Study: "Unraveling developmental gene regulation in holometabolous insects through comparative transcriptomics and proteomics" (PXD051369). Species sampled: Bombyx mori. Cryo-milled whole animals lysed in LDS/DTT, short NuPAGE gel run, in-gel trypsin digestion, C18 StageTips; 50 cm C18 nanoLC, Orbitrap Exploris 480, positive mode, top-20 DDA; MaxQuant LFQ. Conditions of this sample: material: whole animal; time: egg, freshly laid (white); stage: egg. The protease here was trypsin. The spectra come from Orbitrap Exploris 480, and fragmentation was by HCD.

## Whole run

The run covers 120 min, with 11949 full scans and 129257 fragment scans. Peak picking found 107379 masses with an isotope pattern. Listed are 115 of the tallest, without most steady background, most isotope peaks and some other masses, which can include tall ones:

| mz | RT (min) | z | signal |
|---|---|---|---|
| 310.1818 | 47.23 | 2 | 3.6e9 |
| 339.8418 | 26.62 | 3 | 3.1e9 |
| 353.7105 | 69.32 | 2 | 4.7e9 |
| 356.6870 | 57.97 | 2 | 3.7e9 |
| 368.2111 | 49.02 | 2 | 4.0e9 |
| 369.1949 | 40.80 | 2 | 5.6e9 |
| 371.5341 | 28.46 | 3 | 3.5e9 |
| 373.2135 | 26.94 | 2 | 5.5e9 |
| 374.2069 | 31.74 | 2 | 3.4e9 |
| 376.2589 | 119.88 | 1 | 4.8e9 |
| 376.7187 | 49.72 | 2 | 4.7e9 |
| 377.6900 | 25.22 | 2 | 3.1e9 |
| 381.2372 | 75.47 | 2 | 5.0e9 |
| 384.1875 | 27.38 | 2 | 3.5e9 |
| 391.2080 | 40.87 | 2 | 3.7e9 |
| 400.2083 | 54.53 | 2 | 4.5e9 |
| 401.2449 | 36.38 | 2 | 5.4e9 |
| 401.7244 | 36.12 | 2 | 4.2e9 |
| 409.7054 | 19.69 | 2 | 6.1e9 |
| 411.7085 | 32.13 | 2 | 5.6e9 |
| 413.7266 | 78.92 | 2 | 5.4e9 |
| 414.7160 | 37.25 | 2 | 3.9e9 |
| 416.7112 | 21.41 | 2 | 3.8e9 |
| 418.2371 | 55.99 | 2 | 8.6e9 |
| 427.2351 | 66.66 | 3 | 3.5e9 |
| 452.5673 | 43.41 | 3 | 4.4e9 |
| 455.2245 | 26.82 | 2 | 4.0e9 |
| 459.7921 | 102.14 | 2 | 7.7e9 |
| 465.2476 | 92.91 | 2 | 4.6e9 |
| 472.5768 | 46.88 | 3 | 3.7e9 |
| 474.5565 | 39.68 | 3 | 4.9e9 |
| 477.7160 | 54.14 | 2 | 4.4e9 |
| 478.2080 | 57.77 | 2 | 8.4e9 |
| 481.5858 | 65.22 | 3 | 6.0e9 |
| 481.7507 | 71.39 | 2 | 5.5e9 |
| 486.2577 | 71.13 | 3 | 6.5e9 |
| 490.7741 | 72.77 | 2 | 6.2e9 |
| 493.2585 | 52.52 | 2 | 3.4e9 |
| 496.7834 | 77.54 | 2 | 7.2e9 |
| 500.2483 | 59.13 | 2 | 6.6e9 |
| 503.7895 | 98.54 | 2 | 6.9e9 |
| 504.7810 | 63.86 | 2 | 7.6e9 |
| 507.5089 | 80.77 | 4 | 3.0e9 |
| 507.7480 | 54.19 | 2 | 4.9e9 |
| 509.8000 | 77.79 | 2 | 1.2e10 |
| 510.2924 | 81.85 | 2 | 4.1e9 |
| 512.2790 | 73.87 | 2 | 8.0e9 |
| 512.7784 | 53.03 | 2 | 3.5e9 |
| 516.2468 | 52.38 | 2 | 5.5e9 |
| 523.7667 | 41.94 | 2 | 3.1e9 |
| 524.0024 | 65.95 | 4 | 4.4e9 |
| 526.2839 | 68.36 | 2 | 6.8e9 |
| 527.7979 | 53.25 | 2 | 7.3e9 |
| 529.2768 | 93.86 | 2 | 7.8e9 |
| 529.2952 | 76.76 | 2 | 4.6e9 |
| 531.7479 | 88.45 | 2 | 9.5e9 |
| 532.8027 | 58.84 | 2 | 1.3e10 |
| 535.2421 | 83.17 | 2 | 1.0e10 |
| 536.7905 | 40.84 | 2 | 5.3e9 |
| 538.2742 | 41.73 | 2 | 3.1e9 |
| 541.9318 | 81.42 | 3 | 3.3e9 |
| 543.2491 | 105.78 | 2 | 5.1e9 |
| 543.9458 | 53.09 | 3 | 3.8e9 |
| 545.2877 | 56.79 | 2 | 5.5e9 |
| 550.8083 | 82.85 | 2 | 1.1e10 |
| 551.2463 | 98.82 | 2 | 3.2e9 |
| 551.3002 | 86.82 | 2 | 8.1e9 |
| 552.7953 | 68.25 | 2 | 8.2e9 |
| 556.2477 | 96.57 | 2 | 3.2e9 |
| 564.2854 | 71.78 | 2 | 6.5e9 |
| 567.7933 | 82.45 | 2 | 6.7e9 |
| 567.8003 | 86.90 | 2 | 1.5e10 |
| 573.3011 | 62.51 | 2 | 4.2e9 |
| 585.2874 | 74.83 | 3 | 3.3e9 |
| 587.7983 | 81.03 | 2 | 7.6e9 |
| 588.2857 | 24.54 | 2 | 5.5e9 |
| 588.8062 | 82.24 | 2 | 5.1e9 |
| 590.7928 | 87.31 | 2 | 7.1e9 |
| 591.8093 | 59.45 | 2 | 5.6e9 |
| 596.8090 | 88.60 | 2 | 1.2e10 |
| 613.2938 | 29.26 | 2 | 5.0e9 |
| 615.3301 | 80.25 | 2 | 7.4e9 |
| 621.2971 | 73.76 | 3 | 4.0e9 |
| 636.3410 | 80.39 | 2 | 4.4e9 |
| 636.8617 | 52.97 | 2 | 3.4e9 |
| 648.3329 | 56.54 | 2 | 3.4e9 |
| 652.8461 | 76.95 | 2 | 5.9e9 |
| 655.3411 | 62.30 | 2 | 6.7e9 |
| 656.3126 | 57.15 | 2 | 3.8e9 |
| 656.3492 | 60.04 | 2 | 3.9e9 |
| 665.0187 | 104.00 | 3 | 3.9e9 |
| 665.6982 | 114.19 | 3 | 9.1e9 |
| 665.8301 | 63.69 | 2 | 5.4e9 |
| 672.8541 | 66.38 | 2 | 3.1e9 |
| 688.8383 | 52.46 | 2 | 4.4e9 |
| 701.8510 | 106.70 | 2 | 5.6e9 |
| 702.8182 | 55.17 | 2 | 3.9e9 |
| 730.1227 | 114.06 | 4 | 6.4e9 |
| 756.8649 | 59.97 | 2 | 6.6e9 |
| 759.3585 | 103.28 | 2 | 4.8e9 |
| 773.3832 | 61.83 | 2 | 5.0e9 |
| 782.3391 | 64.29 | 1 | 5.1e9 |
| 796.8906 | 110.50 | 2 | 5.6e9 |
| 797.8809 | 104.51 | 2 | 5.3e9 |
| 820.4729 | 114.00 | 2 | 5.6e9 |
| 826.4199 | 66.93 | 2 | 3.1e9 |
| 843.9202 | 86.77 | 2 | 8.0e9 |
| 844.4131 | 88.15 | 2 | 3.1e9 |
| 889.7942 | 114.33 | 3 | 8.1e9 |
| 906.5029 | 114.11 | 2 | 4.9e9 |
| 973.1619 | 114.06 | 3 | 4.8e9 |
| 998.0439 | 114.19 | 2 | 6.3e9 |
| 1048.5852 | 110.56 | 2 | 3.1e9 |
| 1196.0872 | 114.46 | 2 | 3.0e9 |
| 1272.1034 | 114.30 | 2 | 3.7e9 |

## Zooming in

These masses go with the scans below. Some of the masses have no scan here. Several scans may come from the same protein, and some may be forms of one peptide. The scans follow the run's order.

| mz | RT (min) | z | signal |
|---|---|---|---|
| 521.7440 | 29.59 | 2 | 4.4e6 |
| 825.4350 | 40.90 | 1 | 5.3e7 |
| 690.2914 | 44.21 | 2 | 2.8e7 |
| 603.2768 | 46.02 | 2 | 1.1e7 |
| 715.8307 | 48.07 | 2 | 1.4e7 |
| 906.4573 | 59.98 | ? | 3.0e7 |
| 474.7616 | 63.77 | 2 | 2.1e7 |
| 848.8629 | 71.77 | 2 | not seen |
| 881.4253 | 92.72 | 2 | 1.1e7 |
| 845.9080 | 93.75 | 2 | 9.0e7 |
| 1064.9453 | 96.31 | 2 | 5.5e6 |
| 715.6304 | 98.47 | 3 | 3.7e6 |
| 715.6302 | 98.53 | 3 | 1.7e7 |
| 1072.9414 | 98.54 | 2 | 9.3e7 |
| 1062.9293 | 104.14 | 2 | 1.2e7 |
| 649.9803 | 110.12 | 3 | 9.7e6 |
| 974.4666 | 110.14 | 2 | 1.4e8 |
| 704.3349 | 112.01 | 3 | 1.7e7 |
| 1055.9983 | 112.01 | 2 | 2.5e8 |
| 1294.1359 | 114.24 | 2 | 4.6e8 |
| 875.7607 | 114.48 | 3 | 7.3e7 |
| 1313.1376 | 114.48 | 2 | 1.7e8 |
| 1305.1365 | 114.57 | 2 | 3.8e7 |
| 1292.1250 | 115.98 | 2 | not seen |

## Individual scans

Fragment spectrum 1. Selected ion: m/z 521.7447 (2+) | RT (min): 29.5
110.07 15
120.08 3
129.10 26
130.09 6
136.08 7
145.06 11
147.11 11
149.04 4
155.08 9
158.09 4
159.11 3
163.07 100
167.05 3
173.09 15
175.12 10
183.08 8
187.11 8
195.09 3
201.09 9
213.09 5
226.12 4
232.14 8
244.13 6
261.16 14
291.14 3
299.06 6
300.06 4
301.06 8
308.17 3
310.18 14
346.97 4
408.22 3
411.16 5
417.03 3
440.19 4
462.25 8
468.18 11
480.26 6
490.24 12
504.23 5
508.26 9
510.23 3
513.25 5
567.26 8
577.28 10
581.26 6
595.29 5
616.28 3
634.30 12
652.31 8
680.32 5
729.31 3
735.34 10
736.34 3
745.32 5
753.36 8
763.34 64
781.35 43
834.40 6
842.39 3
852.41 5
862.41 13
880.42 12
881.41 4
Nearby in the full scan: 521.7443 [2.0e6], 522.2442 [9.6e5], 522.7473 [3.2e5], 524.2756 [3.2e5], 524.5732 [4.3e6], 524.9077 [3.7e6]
Ion assignments: 163.07: y2; 729.31: y8; 842.39: y9; 201.09: b2; 508.26: b5; 595.29: b6; 652.31: b7; 781.35: b8; 880.42: b9; 145.06: y2-H2O; 244.13: y3-H2O; 183.08: b2-H2O; 490.24: b5-H2O; 577.28: b6-H2O; 634.30: b7-H2O; 763.34: b8-H2O; 862.41: b9-H2O; 173.09: a2; 480.26: a5; 753.36: a8; 159.11: int. VS-CO; 187.11: int. VS; 195.09: int. GH; 110.07: imm(H)
Leading candidate: EALGHSGEVSG [firm]
From: Low molecular mass lipoprotein PBMHP-6 (P09334)

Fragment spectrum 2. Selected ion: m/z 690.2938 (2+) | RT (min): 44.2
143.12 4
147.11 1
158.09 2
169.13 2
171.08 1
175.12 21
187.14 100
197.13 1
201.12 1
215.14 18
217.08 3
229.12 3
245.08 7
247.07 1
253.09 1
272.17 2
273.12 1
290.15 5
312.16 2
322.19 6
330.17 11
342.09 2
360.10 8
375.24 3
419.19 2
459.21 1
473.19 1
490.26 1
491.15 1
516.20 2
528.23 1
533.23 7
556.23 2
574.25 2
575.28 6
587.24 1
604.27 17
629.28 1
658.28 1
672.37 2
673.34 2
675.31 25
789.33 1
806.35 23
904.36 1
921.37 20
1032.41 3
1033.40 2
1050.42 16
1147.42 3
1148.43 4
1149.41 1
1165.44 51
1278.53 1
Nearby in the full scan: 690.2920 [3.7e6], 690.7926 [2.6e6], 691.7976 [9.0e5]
Ion assignments: 175.12: y1; 290.15: y2; 419.19: y3; 533.23: y4; 604.27: y5; 675.31: y6; 806.35: y7; 921.37: y8; 1050.42: y9; 1165.44: y10; 1278.53: y11; 215.14: b2; 330.17: b3; 459.21: b4; 158.09: y1-NH3; 273.12: y2-NH3; 516.20: y4-NH3; 587.24: y5-NH3; 658.28: y6-NH3; 1032.41: y9-H2O; 1033.40: y9-NH3; 1147.42: y10-H2O; 1148.43: y10-NH3; 197.13: b2-H2O; 312.16: b3-H2O; 556.23: b5-H2O; 187.14: a2; 201.12: int. LD-CO; 217.08: int. DE-CO; 229.12: int. LD; 245.08: int. DE; 247.07: int. DM; 342.09: int. DED-H2O; 360.10: int. DED; 473.19: int. LDED; 491.15: int. DEDM
Leading candidate: TLDEDMAANEDR [firm]
From: Low molecular mass lipoprotein PBMHP-6 (P09334)

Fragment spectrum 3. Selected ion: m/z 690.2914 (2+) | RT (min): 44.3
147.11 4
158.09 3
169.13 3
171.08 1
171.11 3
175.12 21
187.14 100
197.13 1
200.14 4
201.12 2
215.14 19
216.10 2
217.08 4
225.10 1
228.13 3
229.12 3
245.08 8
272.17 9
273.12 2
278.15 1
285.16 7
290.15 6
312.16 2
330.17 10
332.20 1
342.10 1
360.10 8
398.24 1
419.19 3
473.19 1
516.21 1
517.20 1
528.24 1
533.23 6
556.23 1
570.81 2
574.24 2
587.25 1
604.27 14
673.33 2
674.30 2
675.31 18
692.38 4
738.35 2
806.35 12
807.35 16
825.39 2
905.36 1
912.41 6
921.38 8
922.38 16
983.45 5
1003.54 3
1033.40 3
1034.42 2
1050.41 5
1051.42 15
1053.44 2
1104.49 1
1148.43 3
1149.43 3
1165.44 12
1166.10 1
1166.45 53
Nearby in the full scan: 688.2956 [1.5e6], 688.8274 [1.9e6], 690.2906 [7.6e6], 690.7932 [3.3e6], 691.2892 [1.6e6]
Same precursor as scan 2 and at about the same time. Recurring here: that scan's y3, y4, y5, y6, y7, y8, y9 and y10.
Ion assignments: 175.12: y1; 290.15: y2; 419.19: y3; 533.23: y4; 604.27: y5; 675.31: y6; 806.35: y7; 921.38: y8; 1050.41: y9; 1165.44: y10; 215.14: b2; 330.17: b3; 574.24: b5; 158.09: y1-NH3; 273.12: y2-NH3; 516.21: y4-NH3; 587.25: y5-NH3; 1033.40: y9-NH3; 517.20: y9-NH3++; 197.13: b2-H2O; 312.16: b3-H2O; 556.23: b5-H2O; 187.14: a2; 201.12: int. LD-CO; 217.08: int. DE-CO; 229.12: int. LD; 245.08: int. DE; 342.10: int. DED-H2O; 360.10: int. DED
Leading candidate: TLDEDMAANEDR [firm]
From: Low molecular mass lipoprotein PBMHP-6 (P09334)

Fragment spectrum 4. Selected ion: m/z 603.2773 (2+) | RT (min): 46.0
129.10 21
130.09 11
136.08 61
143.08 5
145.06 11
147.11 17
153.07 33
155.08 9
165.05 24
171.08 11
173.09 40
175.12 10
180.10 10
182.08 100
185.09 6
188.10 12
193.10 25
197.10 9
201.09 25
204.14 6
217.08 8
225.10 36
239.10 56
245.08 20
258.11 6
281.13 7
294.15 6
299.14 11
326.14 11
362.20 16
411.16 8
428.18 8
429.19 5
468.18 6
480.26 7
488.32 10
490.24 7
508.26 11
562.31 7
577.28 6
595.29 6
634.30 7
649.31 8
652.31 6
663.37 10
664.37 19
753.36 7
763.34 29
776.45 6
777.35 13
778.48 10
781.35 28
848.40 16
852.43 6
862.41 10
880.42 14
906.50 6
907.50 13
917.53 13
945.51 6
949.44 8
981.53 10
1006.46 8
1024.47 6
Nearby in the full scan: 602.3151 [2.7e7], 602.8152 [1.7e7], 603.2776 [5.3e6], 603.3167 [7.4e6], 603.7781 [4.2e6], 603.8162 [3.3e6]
Against scan 1, this peptide measures about 163.07 Da heavier. Shared peaks include scan 1's b2, b5, b6, b7, b8 and b9. Moved by the same mass: scan 1's y2 to 326.14 (y3 here).
Ion assignments: 182.08: y1; 239.10: y2; 326.14: y3; 201.09: b2; 508.26: b5; 595.29: b6; 652.31: b7; 781.35: b8; 880.42: b9; 1024.47: b11; 490.24: b5-H2O; 577.28: b6-H2O; 634.30: b7-H2O; 763.34: b8-H2O; 862.41: b9-H2O; 949.44: b10-H2O; 1006.46: b11-H2O; 173.09: a2; 480.26: a5; 753.36: a8; 145.06: int. SG; 197.10: int. HS-CO; 225.10: int. HS; 411.16: int. HSGE; 136.08: imm(Y)
Leading candidate: EALGHSGEVSGY [firm]
From: Low molecular mass lipoprotein PBMHP-6 (P09334)

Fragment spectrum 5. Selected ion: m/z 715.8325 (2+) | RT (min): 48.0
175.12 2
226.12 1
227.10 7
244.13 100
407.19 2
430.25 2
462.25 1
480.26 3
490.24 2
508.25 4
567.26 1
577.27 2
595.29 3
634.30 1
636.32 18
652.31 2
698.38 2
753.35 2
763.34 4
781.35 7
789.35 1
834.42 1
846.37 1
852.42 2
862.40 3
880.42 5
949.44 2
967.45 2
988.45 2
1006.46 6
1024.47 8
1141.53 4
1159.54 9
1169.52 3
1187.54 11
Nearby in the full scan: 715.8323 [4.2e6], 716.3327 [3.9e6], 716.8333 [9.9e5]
Compared with scan 4, the neutral mass is about 225.11 Da heavier. Shared peaks include that scan's b5, b6, b7, b8, b9 and b11. Moved by the same mass: that scan's y1 to 407.19 (y3 here).
Ion assignments: 244.13: y2; 407.19: y3; 508.25: b5; 595.29: b6; 652.31: b7; 781.35: b8; 880.42: b9; 967.45: b10; 1024.47: b11; 1187.54: b12; 226.12: y2-H2O; 227.10: y2-NH3; 490.24: b5-H2O; 577.27: b6-H2O; 634.30: b7-H2O; 763.34: b8-H2O; 862.40: b9-H2O; 949.44: b10-H2O; 1006.46: b11-H2O; 1169.52: b12-H2O; 480.26: a5; 753.35: a8; 852.42: a9; 1159.54: a12
Leading candidate: EALGHSGEVSGYPQ [firm]
From: Low molecular mass lipoprotein PBMHP-6 (P09334)

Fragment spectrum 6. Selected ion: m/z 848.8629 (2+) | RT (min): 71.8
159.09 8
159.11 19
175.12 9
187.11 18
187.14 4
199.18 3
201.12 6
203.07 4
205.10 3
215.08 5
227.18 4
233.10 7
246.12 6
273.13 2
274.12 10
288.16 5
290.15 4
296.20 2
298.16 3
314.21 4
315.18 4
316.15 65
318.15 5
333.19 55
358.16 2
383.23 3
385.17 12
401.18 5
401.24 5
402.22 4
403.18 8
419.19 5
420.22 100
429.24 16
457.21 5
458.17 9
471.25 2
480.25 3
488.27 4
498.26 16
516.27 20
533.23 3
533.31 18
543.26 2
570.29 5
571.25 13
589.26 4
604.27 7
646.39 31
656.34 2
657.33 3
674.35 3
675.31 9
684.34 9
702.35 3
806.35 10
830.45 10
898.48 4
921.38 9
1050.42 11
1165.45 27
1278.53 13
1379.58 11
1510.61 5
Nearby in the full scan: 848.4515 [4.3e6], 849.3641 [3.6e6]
Compared with scan 2, the neutral mass is about 317.14 Da heavier. Recurring here: that scan's y2, y4, y5, y6, y7, y8, y9 and y10.
Ion assignments: 175.12: y1; 290.15: y2; 533.23: y4; 604.27: y5; 675.31: y6; 806.35: y7; 921.38: y8; 1050.42: y9; 1165.45: y10; 1379.58: y12; 1510.61: y13; 187.11: b2; 318.15: b3; 419.19: b4; 1278.53: b12; 401.18: b4-H2O; 159.11: a2; 358.16: int. LDE
Leading candidate: SVMTLDEDMAANEDR [firm]
From: Low molecular mass lipoprotein PBMHP-6 (P09334)

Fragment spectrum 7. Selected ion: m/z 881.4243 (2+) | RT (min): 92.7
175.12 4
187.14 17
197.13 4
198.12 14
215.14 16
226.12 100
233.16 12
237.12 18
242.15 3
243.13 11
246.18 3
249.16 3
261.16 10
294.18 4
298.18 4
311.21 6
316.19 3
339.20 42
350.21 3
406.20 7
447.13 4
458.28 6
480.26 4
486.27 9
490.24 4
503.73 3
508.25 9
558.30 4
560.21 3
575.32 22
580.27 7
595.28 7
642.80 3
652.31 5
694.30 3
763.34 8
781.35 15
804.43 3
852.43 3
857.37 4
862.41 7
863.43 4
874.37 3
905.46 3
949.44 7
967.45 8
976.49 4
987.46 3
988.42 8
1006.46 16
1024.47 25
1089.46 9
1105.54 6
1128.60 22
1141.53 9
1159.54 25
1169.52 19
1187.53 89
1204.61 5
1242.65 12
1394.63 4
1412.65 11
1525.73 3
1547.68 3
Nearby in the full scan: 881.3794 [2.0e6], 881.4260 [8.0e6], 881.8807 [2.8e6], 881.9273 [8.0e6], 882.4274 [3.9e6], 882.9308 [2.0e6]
Relative to scan 5, the neutral mass is about 331.18 Da heavier. Shared peaks include scan 5's b5, b6, b7, b8, b10, b11 and b12. Moved by the same mass: that scan's y2 to 575.32 (y5 here).
Ion assignments: 237.12: y2; 350.21: y3; 575.32: y5; 508.25: b5; 595.28: b6; 652.31: b7; 781.35: b8; 967.45: b10; 1024.47: b11; 1187.53: b12; 642.80: b13++; 1412.65: b14; 1525.73: b15; 558.30: y5-NH3; 490.24: b5-H2O; 763.34: b8-H2O; 862.41: b9-H2O; 949.44: b10-H2O; 1006.46: b11-H2O; 503.73: b11-H2O++; 1169.52: b12-H2O; 1394.63: b14-H2O; 480.26: a5; 1159.54: a12; 198.12: int. PQ-CO; 226.12: int. PQ; 233.16: int. LF-CO; 242.15: int. QL; 261.16: int. LF; 339.20: int. PQL; 486.27: int. PQLF
Leading candidate: EALGHSGEVSGYPQLFA [firm]
From: Low molecular mass lipoprotein PBMHP-6 (P09334)

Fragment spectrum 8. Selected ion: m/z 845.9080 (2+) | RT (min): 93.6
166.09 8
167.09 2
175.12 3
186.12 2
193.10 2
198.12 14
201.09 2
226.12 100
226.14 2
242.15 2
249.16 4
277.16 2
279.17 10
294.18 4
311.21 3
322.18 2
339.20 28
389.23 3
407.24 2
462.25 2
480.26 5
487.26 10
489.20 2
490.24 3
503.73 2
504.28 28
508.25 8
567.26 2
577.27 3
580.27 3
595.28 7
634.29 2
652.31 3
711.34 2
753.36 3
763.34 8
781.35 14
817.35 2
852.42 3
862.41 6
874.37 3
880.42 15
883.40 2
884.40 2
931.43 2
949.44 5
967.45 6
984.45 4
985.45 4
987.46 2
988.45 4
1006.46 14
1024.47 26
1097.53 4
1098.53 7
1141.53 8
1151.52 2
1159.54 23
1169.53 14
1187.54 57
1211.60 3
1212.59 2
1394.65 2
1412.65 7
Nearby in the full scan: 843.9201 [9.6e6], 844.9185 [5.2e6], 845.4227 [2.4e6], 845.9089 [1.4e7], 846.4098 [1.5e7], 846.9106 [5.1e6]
Against scan 7, this peptide measures about 71.03 Da lighter. Shared peaks include that scan's b5, b6, b7, b8, b10, b11, b12 and b14. Moved by the same mass: scan 7's y2 to 166.09 (y1 here), y3 to 279.17 (y2 here), y5 to 504.28 (y4 here).
Ion assignments: 166.09: y1; 279.17: y2; 504.28: y4; 201.09: b2; 508.25: b5; 595.28: b6; 652.31: b7; 781.35: b8; 880.42: b9; 967.45: b10; 1024.47: b11; 1187.54: b12; 1412.65: b14; 487.26: y4-NH3; 490.24: b5-H2O; 577.27: b6-H2O; 634.29: b7-H2O; 763.34: b8-H2O; 862.41: b9-H2O; 949.44: b10-H2O; 1006.46: b11-H2O; 503.73: b11-H2O++; 1169.53: b12-H2O; 1394.65: b14-H2O; 480.26: a5; 753.36: a8; 852.42: a9; 1159.54: a12; 198.12: int. PQ-CO; 226.12: int. PQ; 242.15: int. QL; 339.20: int. PQL
Leading candidate: EALGHSGEVSGYPQLF [firm]
From: Low molecular mass lipoprotein PBMHP-6 (P09334)

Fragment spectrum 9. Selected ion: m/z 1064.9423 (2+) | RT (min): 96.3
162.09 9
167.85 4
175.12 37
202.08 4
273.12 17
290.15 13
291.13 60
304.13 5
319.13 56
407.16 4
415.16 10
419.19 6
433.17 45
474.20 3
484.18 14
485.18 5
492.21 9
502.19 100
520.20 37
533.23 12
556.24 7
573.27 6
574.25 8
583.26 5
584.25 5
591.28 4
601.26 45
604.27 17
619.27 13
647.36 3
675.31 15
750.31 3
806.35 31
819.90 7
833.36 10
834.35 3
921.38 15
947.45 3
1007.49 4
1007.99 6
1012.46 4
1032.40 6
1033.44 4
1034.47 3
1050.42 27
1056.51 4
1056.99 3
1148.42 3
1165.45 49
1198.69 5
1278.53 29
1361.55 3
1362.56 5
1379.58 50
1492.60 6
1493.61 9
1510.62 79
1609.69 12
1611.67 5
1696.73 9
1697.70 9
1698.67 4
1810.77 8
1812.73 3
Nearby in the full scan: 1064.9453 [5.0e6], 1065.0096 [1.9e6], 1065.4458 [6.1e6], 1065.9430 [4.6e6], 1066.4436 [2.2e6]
Against scan 6, this peptide measures about 432.16 Da heavier. The peaks in common include scan 6's y5, y6, y7, y8, y9, y10, y12 and y13. Shifted by that mass: that scan's b2 to 619.27 (b5 here), b3 to 750.31 (b6 here).
Ion assignments: 175.12: y1; 290.15: y2; 419.19: y3; 533.23: y4; 604.27: y5; 675.31: y6; 806.35: y7; 921.38: y8; 1050.42: y9; 1165.45: y10; 1278.53: y11; 1379.58: y12; 1510.62: y13; 1609.69: y14; 1696.73: y15; 1810.77: y16; 319.13: b2; 433.17: b3; 520.20: b4; 619.27: b5; 750.31: b6; 1032.40: y9-H2O; 1148.42: y10-NH3; 1362.56: y12-NH3; 1492.60: y13-H2O; 415.16: b3-H2O; 502.19: b4-H2O; 601.26: b5-H2O; 291.13: a2; 492.21: a4; 591.28: a5; 202.08: int. NS; 1493.61: y13-H2O isotope
Leading candidate: [Delta:H(2)C(2)]-EYNSVMTLDEDMAANEDR [good]
From: Low molecular mass lipoprotein PBMHP-6 (P09334)

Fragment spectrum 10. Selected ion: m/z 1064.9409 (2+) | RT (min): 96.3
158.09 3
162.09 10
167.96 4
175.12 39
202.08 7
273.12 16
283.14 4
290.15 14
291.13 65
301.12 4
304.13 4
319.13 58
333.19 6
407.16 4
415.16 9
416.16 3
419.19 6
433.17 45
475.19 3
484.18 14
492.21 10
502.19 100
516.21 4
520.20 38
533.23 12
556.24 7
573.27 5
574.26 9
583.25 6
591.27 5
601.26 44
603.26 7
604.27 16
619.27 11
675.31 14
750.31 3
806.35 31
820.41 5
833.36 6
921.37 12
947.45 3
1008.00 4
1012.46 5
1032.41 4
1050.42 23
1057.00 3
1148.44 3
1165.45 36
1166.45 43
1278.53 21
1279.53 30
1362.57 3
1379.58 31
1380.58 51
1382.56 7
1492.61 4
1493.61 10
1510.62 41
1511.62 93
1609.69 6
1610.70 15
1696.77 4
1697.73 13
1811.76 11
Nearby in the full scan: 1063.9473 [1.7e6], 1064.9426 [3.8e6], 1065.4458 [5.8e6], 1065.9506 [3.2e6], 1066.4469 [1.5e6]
Same precursor as scan 9 and at about the same time. The peaks in common include that scan's y7, y8, y9, y10, y11, y12, y13 and y14.
Ion assignments: 175.12: y1; 290.15: y2; 419.19: y3; 533.23: y4; 604.27: y5; 675.31: y6; 806.35: y7; 921.37: y8; 1050.42: y9; 1165.45: y10; 1278.53: y11; 1379.58: y12; 1510.62: y13; 1609.69: y14; 319.13: b2; 433.17: b3; 520.20: b4; 619.27: b5; 750.31: b6; 158.09: y1-NH3; 516.21: y4-NH3; 1032.41: y9-H2O; 1492.61: y13-H2O; 301.12: b2-H2O; 415.16: b3-H2O; 502.19: b4-H2O; 601.26: b5-H2O; 291.13: a2; 492.21: a4; 591.27: a5; 202.08: int. NS; 1166.45: y10 isotope; 1279.53: y11 isotope; 1380.58: y12 isotope
Leading candidate: [Delta:H(2)C(2)]-EYNSVMTLDEDMAANEDR [good]
From: Low molecular mass lipoprotein PBMHP-6 (P09334)

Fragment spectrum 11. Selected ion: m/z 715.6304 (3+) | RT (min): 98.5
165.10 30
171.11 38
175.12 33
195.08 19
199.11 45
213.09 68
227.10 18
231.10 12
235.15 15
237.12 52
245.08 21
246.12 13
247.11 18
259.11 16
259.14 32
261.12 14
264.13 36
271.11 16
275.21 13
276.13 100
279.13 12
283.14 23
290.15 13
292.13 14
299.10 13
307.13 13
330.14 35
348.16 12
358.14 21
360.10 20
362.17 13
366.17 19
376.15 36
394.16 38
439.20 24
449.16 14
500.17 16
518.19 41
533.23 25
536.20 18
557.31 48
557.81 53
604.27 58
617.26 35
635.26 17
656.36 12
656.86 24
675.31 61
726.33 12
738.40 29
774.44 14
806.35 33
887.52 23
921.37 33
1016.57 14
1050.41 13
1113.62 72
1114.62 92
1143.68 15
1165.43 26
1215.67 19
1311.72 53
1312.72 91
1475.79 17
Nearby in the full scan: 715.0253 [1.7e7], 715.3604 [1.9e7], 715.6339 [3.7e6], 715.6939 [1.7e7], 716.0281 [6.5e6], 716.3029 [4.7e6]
Against scan 9, this peptide measures about 16.00 Da heavier. The peaks in common include that scan's y2, y4, y5, y6, y7, y8, y9 and y10. Shifted by that mass: that scan's b3 to 449.16, b4 to 536.20, b5 to 635.26.
Ion assignments: 175.12: y1; 290.15: y2; 533.23: y4; 604.27: y5; 675.31: y6; 806.35: y7; 921.37: y8; 1050.41: y9; 1165.43: y10; 449.16: b3; 536.20: b4; 635.26: b5; 518.19: b4-H2O; 617.26: b5-H2O; 307.13: a2; 360.10: int. DED
Leading candidate: [Acetyl]-EYNSVMTLDEDMAANEDR [good]
From: Low molecular mass lipoprotein PBMHP-6 (P09334)

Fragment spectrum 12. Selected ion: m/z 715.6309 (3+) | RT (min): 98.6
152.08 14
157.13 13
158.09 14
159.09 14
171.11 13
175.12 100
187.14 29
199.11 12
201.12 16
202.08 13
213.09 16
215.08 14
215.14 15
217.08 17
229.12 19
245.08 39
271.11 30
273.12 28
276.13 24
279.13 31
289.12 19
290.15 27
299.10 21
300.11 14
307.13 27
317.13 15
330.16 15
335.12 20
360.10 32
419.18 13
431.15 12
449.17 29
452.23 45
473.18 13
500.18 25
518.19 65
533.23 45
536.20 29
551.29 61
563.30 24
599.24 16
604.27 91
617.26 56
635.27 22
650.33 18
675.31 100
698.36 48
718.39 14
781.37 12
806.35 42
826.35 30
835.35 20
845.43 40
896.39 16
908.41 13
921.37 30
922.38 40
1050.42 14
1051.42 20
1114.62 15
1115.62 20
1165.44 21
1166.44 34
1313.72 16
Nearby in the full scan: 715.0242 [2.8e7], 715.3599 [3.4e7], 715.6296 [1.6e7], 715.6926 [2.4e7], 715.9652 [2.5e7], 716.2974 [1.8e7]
The same precursor as scan 11 and at about the same time. Recurring here: that scan's y2, y4, y5, y6, y7, y8, y9 and y10.
Ion assignments: 175.12: y1; 290.15: y2; 419.18: y3; 533.23: y4; 604.27: y5; 675.31: y6; 806.35: y7; 921.37: y8; 1050.42: y9; 1165.44: y10; 335.12: b2; 449.17: b3; 536.20: b4; 635.27: b5; 158.09: y1-NH3; 273.12: y2-NH3; 431.15: b3-H2O; 518.19: b4-H2O; 617.26: b5-H2O; 307.13: a2; 187.14: int. TL-CO; 201.12: int. LD-CO; 202.08: int. NS; 215.14: int. TL; 217.08: int. DE-CO; 229.12: int. LD; 245.08: int. DE; 360.10: int. DED; 473.18: int. LDED
Leading candidate: [Acetyl]-EYNSVMTLDEDMAANEDR [good]
From: Low molecular mass lipoprotein PBMHP-6 (P09334)

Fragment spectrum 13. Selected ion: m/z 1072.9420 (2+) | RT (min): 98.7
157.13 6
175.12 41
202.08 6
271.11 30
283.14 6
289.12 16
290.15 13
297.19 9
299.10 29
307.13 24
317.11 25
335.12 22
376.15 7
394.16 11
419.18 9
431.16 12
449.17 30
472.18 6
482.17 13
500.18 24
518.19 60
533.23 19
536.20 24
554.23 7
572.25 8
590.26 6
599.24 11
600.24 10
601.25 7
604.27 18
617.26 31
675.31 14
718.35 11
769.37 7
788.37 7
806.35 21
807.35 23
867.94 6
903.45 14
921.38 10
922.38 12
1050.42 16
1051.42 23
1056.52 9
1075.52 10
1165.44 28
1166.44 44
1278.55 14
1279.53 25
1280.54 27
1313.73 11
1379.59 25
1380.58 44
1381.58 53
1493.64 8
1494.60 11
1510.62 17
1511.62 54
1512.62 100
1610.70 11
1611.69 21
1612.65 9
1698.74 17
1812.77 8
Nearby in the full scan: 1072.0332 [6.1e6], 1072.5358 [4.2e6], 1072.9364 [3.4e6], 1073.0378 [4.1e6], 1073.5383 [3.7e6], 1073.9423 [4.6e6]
The same neutral mass as scan 11, at another charge and at about the same time. Recurring here: scan 11's y1, y4, y5, y6, y7, y8, y9 and y10.
Ion assignments: 175.12: y1; 419.18: y3; 533.23: y4; 604.27: y5; 675.31: y6; 806.35: y7; 921.38: y8; 1050.42: y9; 1165.44: y10; 1379.59: y12; 1510.62: y13; 335.12: b2; 449.17: b3; 536.20: b4; 1612.65: b14; 317.11: b2-H2O; 431.16: b3-H2O; 518.19: b4-H2O; 617.26: b5-H2O; 307.13: a2
Leading candidate: [Acetyl]-EYNSVMTLDEDMAANEDR [good]
From: Low molecular mass lipoprotein PBMHP-6 (P09334)

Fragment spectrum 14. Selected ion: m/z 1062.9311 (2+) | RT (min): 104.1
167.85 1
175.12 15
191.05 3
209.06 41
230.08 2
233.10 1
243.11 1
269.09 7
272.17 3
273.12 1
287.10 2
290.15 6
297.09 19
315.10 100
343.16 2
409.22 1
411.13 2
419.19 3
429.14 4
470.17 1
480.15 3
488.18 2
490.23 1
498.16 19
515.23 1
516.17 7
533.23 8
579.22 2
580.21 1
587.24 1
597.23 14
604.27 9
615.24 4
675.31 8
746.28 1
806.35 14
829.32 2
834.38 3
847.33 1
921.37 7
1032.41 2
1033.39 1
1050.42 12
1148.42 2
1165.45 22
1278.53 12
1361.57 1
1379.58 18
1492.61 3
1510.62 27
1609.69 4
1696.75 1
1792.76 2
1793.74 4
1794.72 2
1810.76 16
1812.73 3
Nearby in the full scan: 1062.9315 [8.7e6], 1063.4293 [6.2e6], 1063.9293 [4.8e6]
Relative to scan 10, this peptide measures about 4.02 Da lighter. Shared peaks include scan 10's y7, y8, y9, y10, y11, y12, y13 and y14. Shifted by that mass: that scan's b3 to 429.14, b4 to 516.17, b5 to 615.24, b6 to 746.28.
Ion assignments: 175.12: y1; 290.15: y2; 419.19: y3; 533.23: y4; 604.27: y5; 675.31: y6; 806.35: y7; 921.37: y8; 1050.42: y9; 1165.45: y10; 1278.53: y11; 1379.58: y12; 1510.62: y13; 1609.69: y14; 1810.76: y16; 315.10: b2; 429.14: b3; 516.17: b4; 615.24: b5; 746.28: b6; 847.33: b7; 273.12: y2-NH3; 587.24: y5-NH3; 1032.41: y9-H2O; 1033.39: y9-NH3; 1148.42: y10-NH3; 1361.57: y12-H2O; 1492.61: y13-H2O; 1792.76: y16-H2O; 1793.74: y16-NH3; 297.09: b2-H2O; 411.13: b3-H2O; 498.16: b4-H2O; 597.23: b5-H2O; 829.32: b7-H2O; 287.10: a2; 488.18: a4; 233.10: int. MT
Leading candidate: EYNSVMTLDEDMAANEDR + a sodium ion in place of a proton (+21.982 Da) (site open) [good]
From: Low molecular mass lipoprotein PBMHP-6 (P09334)

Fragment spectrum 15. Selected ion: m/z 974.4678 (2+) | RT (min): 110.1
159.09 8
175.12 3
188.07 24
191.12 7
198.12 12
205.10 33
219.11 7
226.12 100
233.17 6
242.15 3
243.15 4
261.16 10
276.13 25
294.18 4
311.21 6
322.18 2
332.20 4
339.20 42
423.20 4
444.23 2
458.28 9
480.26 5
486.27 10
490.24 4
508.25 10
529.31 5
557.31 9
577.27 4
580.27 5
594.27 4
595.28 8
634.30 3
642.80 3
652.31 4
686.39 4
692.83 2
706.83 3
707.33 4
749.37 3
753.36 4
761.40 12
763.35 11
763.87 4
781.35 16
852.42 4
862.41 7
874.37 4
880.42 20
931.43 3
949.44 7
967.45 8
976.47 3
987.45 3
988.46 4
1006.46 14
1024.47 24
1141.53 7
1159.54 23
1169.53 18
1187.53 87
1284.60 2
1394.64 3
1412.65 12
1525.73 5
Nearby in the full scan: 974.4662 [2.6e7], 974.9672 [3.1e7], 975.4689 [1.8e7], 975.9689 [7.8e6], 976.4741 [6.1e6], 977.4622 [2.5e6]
Compared with scan 7, the neutral mass is about 186.09 Da heavier. The peaks in common include scan 7's b7, b8, b10, b11, b12, b13++, b14 and b15. Moved by the same mass: that scan's y2 to 423.20 (y3 here), y5 to 761.40 (y6 here).
Ion assignments: 205.10: y1; 276.13: y2; 423.20: y3; 761.40: y6; 508.25: b5; 595.28: b6; 652.31: b7; 781.35: b8; 880.42: b9; 967.45: b10; 1024.47: b11; 1187.53: b12; 594.27: b12++; 1284.60: b13; 642.80: b13++; 1412.65: b14; 706.83: b14++; 1525.73: b15; 490.24: b5-H2O; 577.27: b6-H2O; 634.30: b7-H2O; 763.35: b8-H2O; 862.41: b9-H2O; 949.44: b10-H2O; 1006.46: b11-H2O; 1169.53: b12-H2O; 1394.64: b14-H2O; 480.26: a5; 753.36: a8; 852.42: a9; 1159.54: a12; 191.12: int. FA-CO; 198.12: int. PQ-CO; 219.11: int. FA; 226.12: int. PQ; 233.17: int. LF-CO; 242.15: int. QL; 261.16: int. LF; 332.20: int. LFA; 339.20: int. PQL; 486.27: int. PQLF; 557.31: int. PQLFA; 159.09: imm(W); 707.33: b14++ isotope
Leading candidate: EALGHSGEVSGYPQLFAW [firm]
From: Low molecular mass lipoprotein PBMHP-6 (P09334)

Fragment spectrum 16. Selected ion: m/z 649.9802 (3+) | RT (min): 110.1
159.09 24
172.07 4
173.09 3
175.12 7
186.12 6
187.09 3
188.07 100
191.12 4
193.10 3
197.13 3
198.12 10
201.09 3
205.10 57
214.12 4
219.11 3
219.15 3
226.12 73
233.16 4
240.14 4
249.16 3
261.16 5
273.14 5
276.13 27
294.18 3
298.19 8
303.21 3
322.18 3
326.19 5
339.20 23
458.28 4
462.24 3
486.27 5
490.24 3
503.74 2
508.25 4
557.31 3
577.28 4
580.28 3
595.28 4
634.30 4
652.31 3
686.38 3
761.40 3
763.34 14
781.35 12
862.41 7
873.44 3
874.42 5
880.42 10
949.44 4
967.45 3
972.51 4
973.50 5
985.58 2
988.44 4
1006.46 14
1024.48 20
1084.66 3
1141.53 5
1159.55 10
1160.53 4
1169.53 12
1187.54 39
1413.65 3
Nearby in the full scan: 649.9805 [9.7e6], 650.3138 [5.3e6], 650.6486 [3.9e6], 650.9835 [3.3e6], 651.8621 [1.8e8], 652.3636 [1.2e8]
Same neutral mass as scan 15, in a different charge state and at about the same time. Recurring here: scan 15's b8, b9, b10, b11, b12, y1, y2 and y6.
Ion assignments: 205.10: y1; 276.13: y2; 761.40: y6; 874.42: y16++; 201.09: b2; 508.25: b5; 595.28: b6; 652.31: b7; 781.35: b8; 880.42: b9; 967.45: b10; 1024.48: b11; 1187.54: b12; 187.09: y1-H2O; 490.24: b5-H2O; 577.28: b6-H2O; 634.30: b7-H2O; 763.34: b8-H2O; 862.41: b9-H2O; 949.44: b10-H2O; 1006.46: b11-H2O; 503.74: b11-H2O++; 1169.53: b12-H2O; 173.09: a2; 1159.55: a12; 191.12: int. FA-CO; 198.12: int. PQ-CO; 219.11: int. FA; 226.12: int. PQ; 233.16: int. LF-CO; 261.16: int. LF; 339.20: int. PQL; 486.27: int. PQLF; 557.31: int. PQLFA; 159.09: imm(W)
Leading candidate: EALGHSGEVSGYPQLFAW [firm]
From: Low molecular mass lipoprotein PBMHP-6 (P09334)

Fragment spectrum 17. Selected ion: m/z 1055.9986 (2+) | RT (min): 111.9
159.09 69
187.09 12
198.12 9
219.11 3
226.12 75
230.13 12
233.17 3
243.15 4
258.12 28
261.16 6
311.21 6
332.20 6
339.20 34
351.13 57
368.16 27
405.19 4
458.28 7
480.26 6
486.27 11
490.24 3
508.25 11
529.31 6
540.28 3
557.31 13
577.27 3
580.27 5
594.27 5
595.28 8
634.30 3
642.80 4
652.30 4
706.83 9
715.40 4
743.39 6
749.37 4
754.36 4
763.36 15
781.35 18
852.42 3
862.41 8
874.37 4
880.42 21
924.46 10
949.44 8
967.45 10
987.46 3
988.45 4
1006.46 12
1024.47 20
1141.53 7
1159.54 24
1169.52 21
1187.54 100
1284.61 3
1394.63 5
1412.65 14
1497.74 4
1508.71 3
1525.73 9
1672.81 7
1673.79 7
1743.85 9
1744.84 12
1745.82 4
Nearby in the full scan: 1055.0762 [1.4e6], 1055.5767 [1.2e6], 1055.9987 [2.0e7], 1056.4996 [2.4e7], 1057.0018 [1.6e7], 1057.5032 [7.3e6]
Relative to scan 15, the neutral mass is about 163.06 Da heavier. The peaks in common include that scan's b10, b11, b12, b12++, b13++, b14, b14++ and b15. Shifted by that mass: scan 15's y1 to 368.16 (y2 here), y6 to 924.46 (y7 here).
Ion assignments: 368.16: y2; 924.46: y7; 508.25: b5; 595.28: b6; 652.30: b7; 781.35: b8; 880.42: b9; 967.45: b10; 1024.47: b11; 1187.54: b12; 594.27: b12++; 642.80: b13++; 1412.65: b14; 706.83: b14++; 1525.73: b15; 1672.81: b16; 1743.85: b17; 490.24: b5-H2O; 577.27: b6-H2O; 634.30: b7-H2O; 862.41: b9-H2O; 949.44: b10-H2O; 1006.46: b11-H2O; 1169.52: b12-H2O; 1394.63: b14-H2O; 1508.71: b15-NH3; 754.36: b15-H2O++; 480.26: a5; 852.42: a9; 1159.54: a12; 1497.74: a15; 198.12: int. PQ-CO; 219.11: int. FA; 226.12: int. PQ; 230.13: int. AW-CO; 233.17: int. LF-CO; 258.12: int. AW; 261.16: int. LF; 332.20: int. LFA; 339.20: int. PQL; 405.19: int. FAW; 486.27: int. PQLF; 557.31: int. PQLFA; 743.39: int. PQLFAW; 159.09: imm(W)
Leading candidate: EALGHSGEVSGYPQLFAWY [firm]
From: Low molecular mass lipoprotein PBMHP-6 (P09334)

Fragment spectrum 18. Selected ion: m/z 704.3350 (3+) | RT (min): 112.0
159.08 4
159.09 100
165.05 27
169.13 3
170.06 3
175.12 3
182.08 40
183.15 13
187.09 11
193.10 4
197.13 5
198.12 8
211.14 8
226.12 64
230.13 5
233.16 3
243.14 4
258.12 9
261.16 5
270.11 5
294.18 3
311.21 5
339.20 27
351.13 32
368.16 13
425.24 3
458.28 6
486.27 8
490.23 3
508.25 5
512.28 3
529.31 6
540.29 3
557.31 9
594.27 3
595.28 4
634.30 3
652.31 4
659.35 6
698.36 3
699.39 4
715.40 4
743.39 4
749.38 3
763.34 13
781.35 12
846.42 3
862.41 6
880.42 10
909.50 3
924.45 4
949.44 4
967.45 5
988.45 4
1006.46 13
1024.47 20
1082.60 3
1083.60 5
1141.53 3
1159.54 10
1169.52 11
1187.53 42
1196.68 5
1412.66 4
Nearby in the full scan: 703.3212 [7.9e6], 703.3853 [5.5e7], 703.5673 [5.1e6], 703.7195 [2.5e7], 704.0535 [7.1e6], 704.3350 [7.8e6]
Same neutral mass as scan 17, in a different charge state and at about the same time. Shared peaks include that scan's b8, b9, b10, b11, b12, b12++, b14 and y2.
Ion assignments: 182.08: y1; 368.16: y2; 508.25: b5; 595.28: b6; 652.31: b7; 781.35: b8; 880.42: b9; 967.45: b10; 1024.47: b11; 1187.53: b12; 594.27: b12++; 1412.66: b14; 634.30: b7-H2O; 763.34: b8-H2O; 862.41: b9-H2O; 949.44: b10-H2O; 1006.46: b11-H2O; 1169.52: b12-H2O; 1159.54: a12; 198.12: int. PQ-CO; 226.12: int. PQ; 230.13: int. AW-CO; 233.16: int. LF-CO; 258.12: int. AW; 261.16: int. LF; 339.20: int. PQL; 486.27: int. PQLF; 557.31: int. PQLFA; 743.39: int. PQLFAW; 159.09: imm(W)
Leading candidate: EALGHSGEVSGYPQLFAWY [firm]
From: Low molecular mass lipoprotein PBMHP-6 (P09334)

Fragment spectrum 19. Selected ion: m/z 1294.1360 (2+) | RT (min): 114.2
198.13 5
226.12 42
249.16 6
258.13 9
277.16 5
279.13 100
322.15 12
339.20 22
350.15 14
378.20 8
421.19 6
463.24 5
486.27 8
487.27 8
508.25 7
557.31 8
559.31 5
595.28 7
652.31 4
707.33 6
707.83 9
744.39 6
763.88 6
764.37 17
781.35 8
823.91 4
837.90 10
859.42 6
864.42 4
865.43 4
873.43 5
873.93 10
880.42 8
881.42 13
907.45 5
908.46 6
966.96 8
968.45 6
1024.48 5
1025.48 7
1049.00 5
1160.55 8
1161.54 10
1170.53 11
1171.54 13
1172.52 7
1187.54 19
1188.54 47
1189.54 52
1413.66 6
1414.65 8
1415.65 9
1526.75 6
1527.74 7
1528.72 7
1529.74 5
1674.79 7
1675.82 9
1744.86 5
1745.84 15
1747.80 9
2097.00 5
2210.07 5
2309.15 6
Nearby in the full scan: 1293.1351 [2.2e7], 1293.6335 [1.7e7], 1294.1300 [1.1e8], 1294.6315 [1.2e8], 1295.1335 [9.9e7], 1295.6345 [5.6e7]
Ion assignments: nothing assigned
Leading candidate: no peptide assigned

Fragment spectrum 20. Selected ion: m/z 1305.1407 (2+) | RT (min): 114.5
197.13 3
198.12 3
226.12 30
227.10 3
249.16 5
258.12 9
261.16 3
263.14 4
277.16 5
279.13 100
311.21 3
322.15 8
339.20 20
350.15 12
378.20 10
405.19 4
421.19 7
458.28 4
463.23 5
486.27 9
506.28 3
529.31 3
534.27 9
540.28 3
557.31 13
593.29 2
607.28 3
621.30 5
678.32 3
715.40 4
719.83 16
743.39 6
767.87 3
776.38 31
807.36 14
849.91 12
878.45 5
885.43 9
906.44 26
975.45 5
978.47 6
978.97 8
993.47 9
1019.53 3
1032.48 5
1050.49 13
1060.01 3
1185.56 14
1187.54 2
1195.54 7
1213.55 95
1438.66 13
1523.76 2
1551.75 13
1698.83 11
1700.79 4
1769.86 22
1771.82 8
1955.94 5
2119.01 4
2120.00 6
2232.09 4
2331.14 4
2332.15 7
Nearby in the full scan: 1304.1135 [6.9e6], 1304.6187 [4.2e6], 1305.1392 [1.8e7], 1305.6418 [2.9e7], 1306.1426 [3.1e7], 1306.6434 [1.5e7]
Ion assignments: nothing assigned
Leading candidate: unknown

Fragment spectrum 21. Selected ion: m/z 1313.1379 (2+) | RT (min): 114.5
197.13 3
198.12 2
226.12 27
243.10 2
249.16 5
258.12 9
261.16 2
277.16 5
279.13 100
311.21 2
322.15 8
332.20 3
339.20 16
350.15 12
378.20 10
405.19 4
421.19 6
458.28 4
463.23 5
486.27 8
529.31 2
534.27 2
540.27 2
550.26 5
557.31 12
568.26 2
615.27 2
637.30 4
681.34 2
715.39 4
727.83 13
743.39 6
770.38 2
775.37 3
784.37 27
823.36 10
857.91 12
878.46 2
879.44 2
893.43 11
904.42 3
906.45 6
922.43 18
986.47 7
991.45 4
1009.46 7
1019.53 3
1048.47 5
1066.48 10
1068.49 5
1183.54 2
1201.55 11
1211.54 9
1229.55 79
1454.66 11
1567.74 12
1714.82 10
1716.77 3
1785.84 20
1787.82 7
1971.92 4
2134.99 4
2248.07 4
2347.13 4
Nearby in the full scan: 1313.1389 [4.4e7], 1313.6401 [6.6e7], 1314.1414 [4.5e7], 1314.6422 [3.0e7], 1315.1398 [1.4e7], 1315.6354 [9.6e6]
Ion assignments: nothing assigned
Leading candidate: none found

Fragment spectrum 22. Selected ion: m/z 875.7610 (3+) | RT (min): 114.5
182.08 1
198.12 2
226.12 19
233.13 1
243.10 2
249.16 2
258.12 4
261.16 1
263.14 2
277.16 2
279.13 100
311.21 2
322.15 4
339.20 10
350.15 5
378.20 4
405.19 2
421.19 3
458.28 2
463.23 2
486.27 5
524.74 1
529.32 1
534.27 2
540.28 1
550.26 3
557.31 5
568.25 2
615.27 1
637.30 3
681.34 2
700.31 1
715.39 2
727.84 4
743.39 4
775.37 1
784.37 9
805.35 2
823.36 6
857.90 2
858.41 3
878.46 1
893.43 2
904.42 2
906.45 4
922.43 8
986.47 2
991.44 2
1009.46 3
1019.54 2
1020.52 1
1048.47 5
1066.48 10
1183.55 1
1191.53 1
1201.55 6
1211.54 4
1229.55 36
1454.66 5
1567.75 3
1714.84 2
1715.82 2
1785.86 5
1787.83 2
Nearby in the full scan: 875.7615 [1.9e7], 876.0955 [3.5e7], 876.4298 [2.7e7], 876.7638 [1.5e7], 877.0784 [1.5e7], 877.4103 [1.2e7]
Ion assignments: 182.08: y1; 279.13: y2; 378.20: y3; 243.10: b2; 550.26: b5; 637.30: b6; 823.36: b8; 922.43: b9; 1009.46: b10; 1066.48: b11; 1229.55: b12; 615.27: b12++; 1454.66: b14; 727.84: b14++; 1567.75: b15; 784.37: b15++; 857.90: b16++; 1785.86: b17; 893.43: b17++; 986.47: b18++; 805.35: b8-H2O; 904.42: b9-H2O; 991.44: b10-H2O; 1048.47: b11-H2O; 524.74: b11-H2O++; 1211.54: b12-H2O; 775.37: b15-H2O++; 1201.55: a12; 198.12: int. PQ-CO; 226.12: int. PQ; 249.16: int. YI-CO; 258.12: int. AW; 261.16: int. LF; 277.16: int. YI; 322.15: int. WY-CO; 339.20: int. PQL; 350.15: int. WY; 405.19: int. FAW; 421.19: int. AWY; 463.23: int. WYI; 486.27: int. PQLF; 534.27: int. AWYI; 557.31: int. PQLFA; 568.25: int. FAWY; 743.39: int. PQLFAW; 858.41: b16++ isotope
Leading candidate: [Acetyl]-EALGHSGEVSGYPQLFAWYIVPY [fair]
From: Low molecular mass lipoprotein PBMHP-6 (P09334), if the peptide is right

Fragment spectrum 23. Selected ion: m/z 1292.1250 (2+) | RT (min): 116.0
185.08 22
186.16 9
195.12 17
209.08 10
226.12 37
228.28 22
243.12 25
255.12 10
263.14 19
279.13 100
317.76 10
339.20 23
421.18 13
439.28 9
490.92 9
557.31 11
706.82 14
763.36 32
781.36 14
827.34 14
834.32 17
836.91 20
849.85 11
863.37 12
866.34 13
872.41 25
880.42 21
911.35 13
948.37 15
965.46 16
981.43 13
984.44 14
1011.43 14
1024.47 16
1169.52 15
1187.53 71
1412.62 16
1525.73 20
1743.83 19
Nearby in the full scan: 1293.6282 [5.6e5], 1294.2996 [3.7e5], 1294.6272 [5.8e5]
Relative to scan 18, the neutral mass is about 472.25 Da heavier. Recurring here: that scan's b8, b9, b11 and b12.
Ion assignments: 279.13: y2; 781.36: b8; 880.42: b9; 1024.47: b11; 1187.53: b12; 1412.62: b14; 706.82: b14++; 1525.73: b15; 763.36: b15++; 836.91: b16++; 1743.83: b17; 872.41: b17++; 965.46: b18++; 1169.52: b12-H2O; 226.12: int. PQ; 339.20: int. PQL; 557.31: int. PQLFA
Leading candidate: EALGHSGEVSGYPQLFAWYIVPY [good]
From: Low molecular mass lipoprotein PBMHP-6 (P09334)

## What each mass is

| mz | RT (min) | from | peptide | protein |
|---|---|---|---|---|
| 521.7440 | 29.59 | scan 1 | EALGHSGEVSG | Low molecular mass lipoprotein PBMHP-6 (P09334) |
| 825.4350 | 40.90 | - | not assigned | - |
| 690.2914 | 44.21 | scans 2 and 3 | TLDEDMAANEDR | Low molecular mass lipoprotein PBMHP-6 (P09334) |
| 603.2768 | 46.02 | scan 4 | EALGHSGEVSGY | Low molecular mass lipoprotein PBMHP-6 (P09334) |
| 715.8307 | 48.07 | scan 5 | EALGHSGEVSGYPQ | Low molecular mass lipoprotein PBMHP-6 (P09334) |
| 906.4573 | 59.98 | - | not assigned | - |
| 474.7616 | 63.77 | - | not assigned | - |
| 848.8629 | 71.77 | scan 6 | SVMTLDEDMAANEDR | Low molecular mass lipoprotein PBMHP-6 (P09334) |
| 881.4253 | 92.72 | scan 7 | EALGHSGEVSGYPQLFA | Low molecular mass lipoprotein PBMHP-6 (P09334) |
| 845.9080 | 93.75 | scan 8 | EALGHSGEVSGYPQLF | Low molecular mass lipoprotein PBMHP-6 (P09334) |
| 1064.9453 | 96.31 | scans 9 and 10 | [Delta:H(2)C(2)]-EYNSVMTLDEDMAANEDR | Low molecular mass lipoprotein PBMHP-6 (P09334) |
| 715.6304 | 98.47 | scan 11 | [Acetyl]-EYNSVMTLDEDMAANEDR | Low molecular mass lipoprotein PBMHP-6 (P09334) |
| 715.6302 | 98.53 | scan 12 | [Acetyl]-EYNSVMTLDEDMAANEDR | Low molecular mass lipoprotein PBMHP-6 (P09334) |
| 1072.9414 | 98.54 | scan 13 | [Acetyl]-EYNSVMTLDEDMAANEDR | Low molecular mass lipoprotein PBMHP-6 (P09334) |
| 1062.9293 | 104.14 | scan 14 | EYNSVMTLDEDMAANEDR, carrying a sodium ion in place of a proton (+21.982 Da) at an undetermined site | Low molecular mass lipoprotein PBMHP-6 (P09334) |
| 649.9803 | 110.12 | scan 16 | EALGHSGEVSGYPQLFAW | Low molecular mass lipoprotein PBMHP-6 (P09334) |
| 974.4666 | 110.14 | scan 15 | EALGHSGEVSGYPQLFAW | Low molecular mass lipoprotein PBMHP-6 (P09334) |
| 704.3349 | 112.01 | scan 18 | EALGHSGEVSGYPQLFAWY | Low molecular mass lipoprotein PBMHP-6 (P09334) |
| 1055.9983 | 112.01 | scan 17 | EALGHSGEVSGYPQLFAWY | Low molecular mass lipoprotein PBMHP-6 (P09334) |
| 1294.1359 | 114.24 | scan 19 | not assigned | - |
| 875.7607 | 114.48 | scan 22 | [Acetyl]-EALGHSGEVSGYPQLFAWYIVPY (uncertain) | Low molecular mass lipoprotein PBMHP-6 (P09334), if the peptide is right |
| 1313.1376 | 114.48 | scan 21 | not assigned | - |
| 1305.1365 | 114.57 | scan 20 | not assigned | - |
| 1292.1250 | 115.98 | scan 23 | EALGHSGEVSGYPQLFAWYIVPY | Low molecular mass lipoprotein PBMHP-6 (P09334) |

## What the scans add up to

- Scans 1, 2, 3, 4, 5, 6, 7, 8, 9, 10, 11, 12, 13, 14, 15, 16, 17, 18 and 23: 11 peptides of Low molecular mass lipoprotein PBMHP-6 (P09334). These scans cover residues 216-256 of its 256 residues. Scan 22 may belong here too.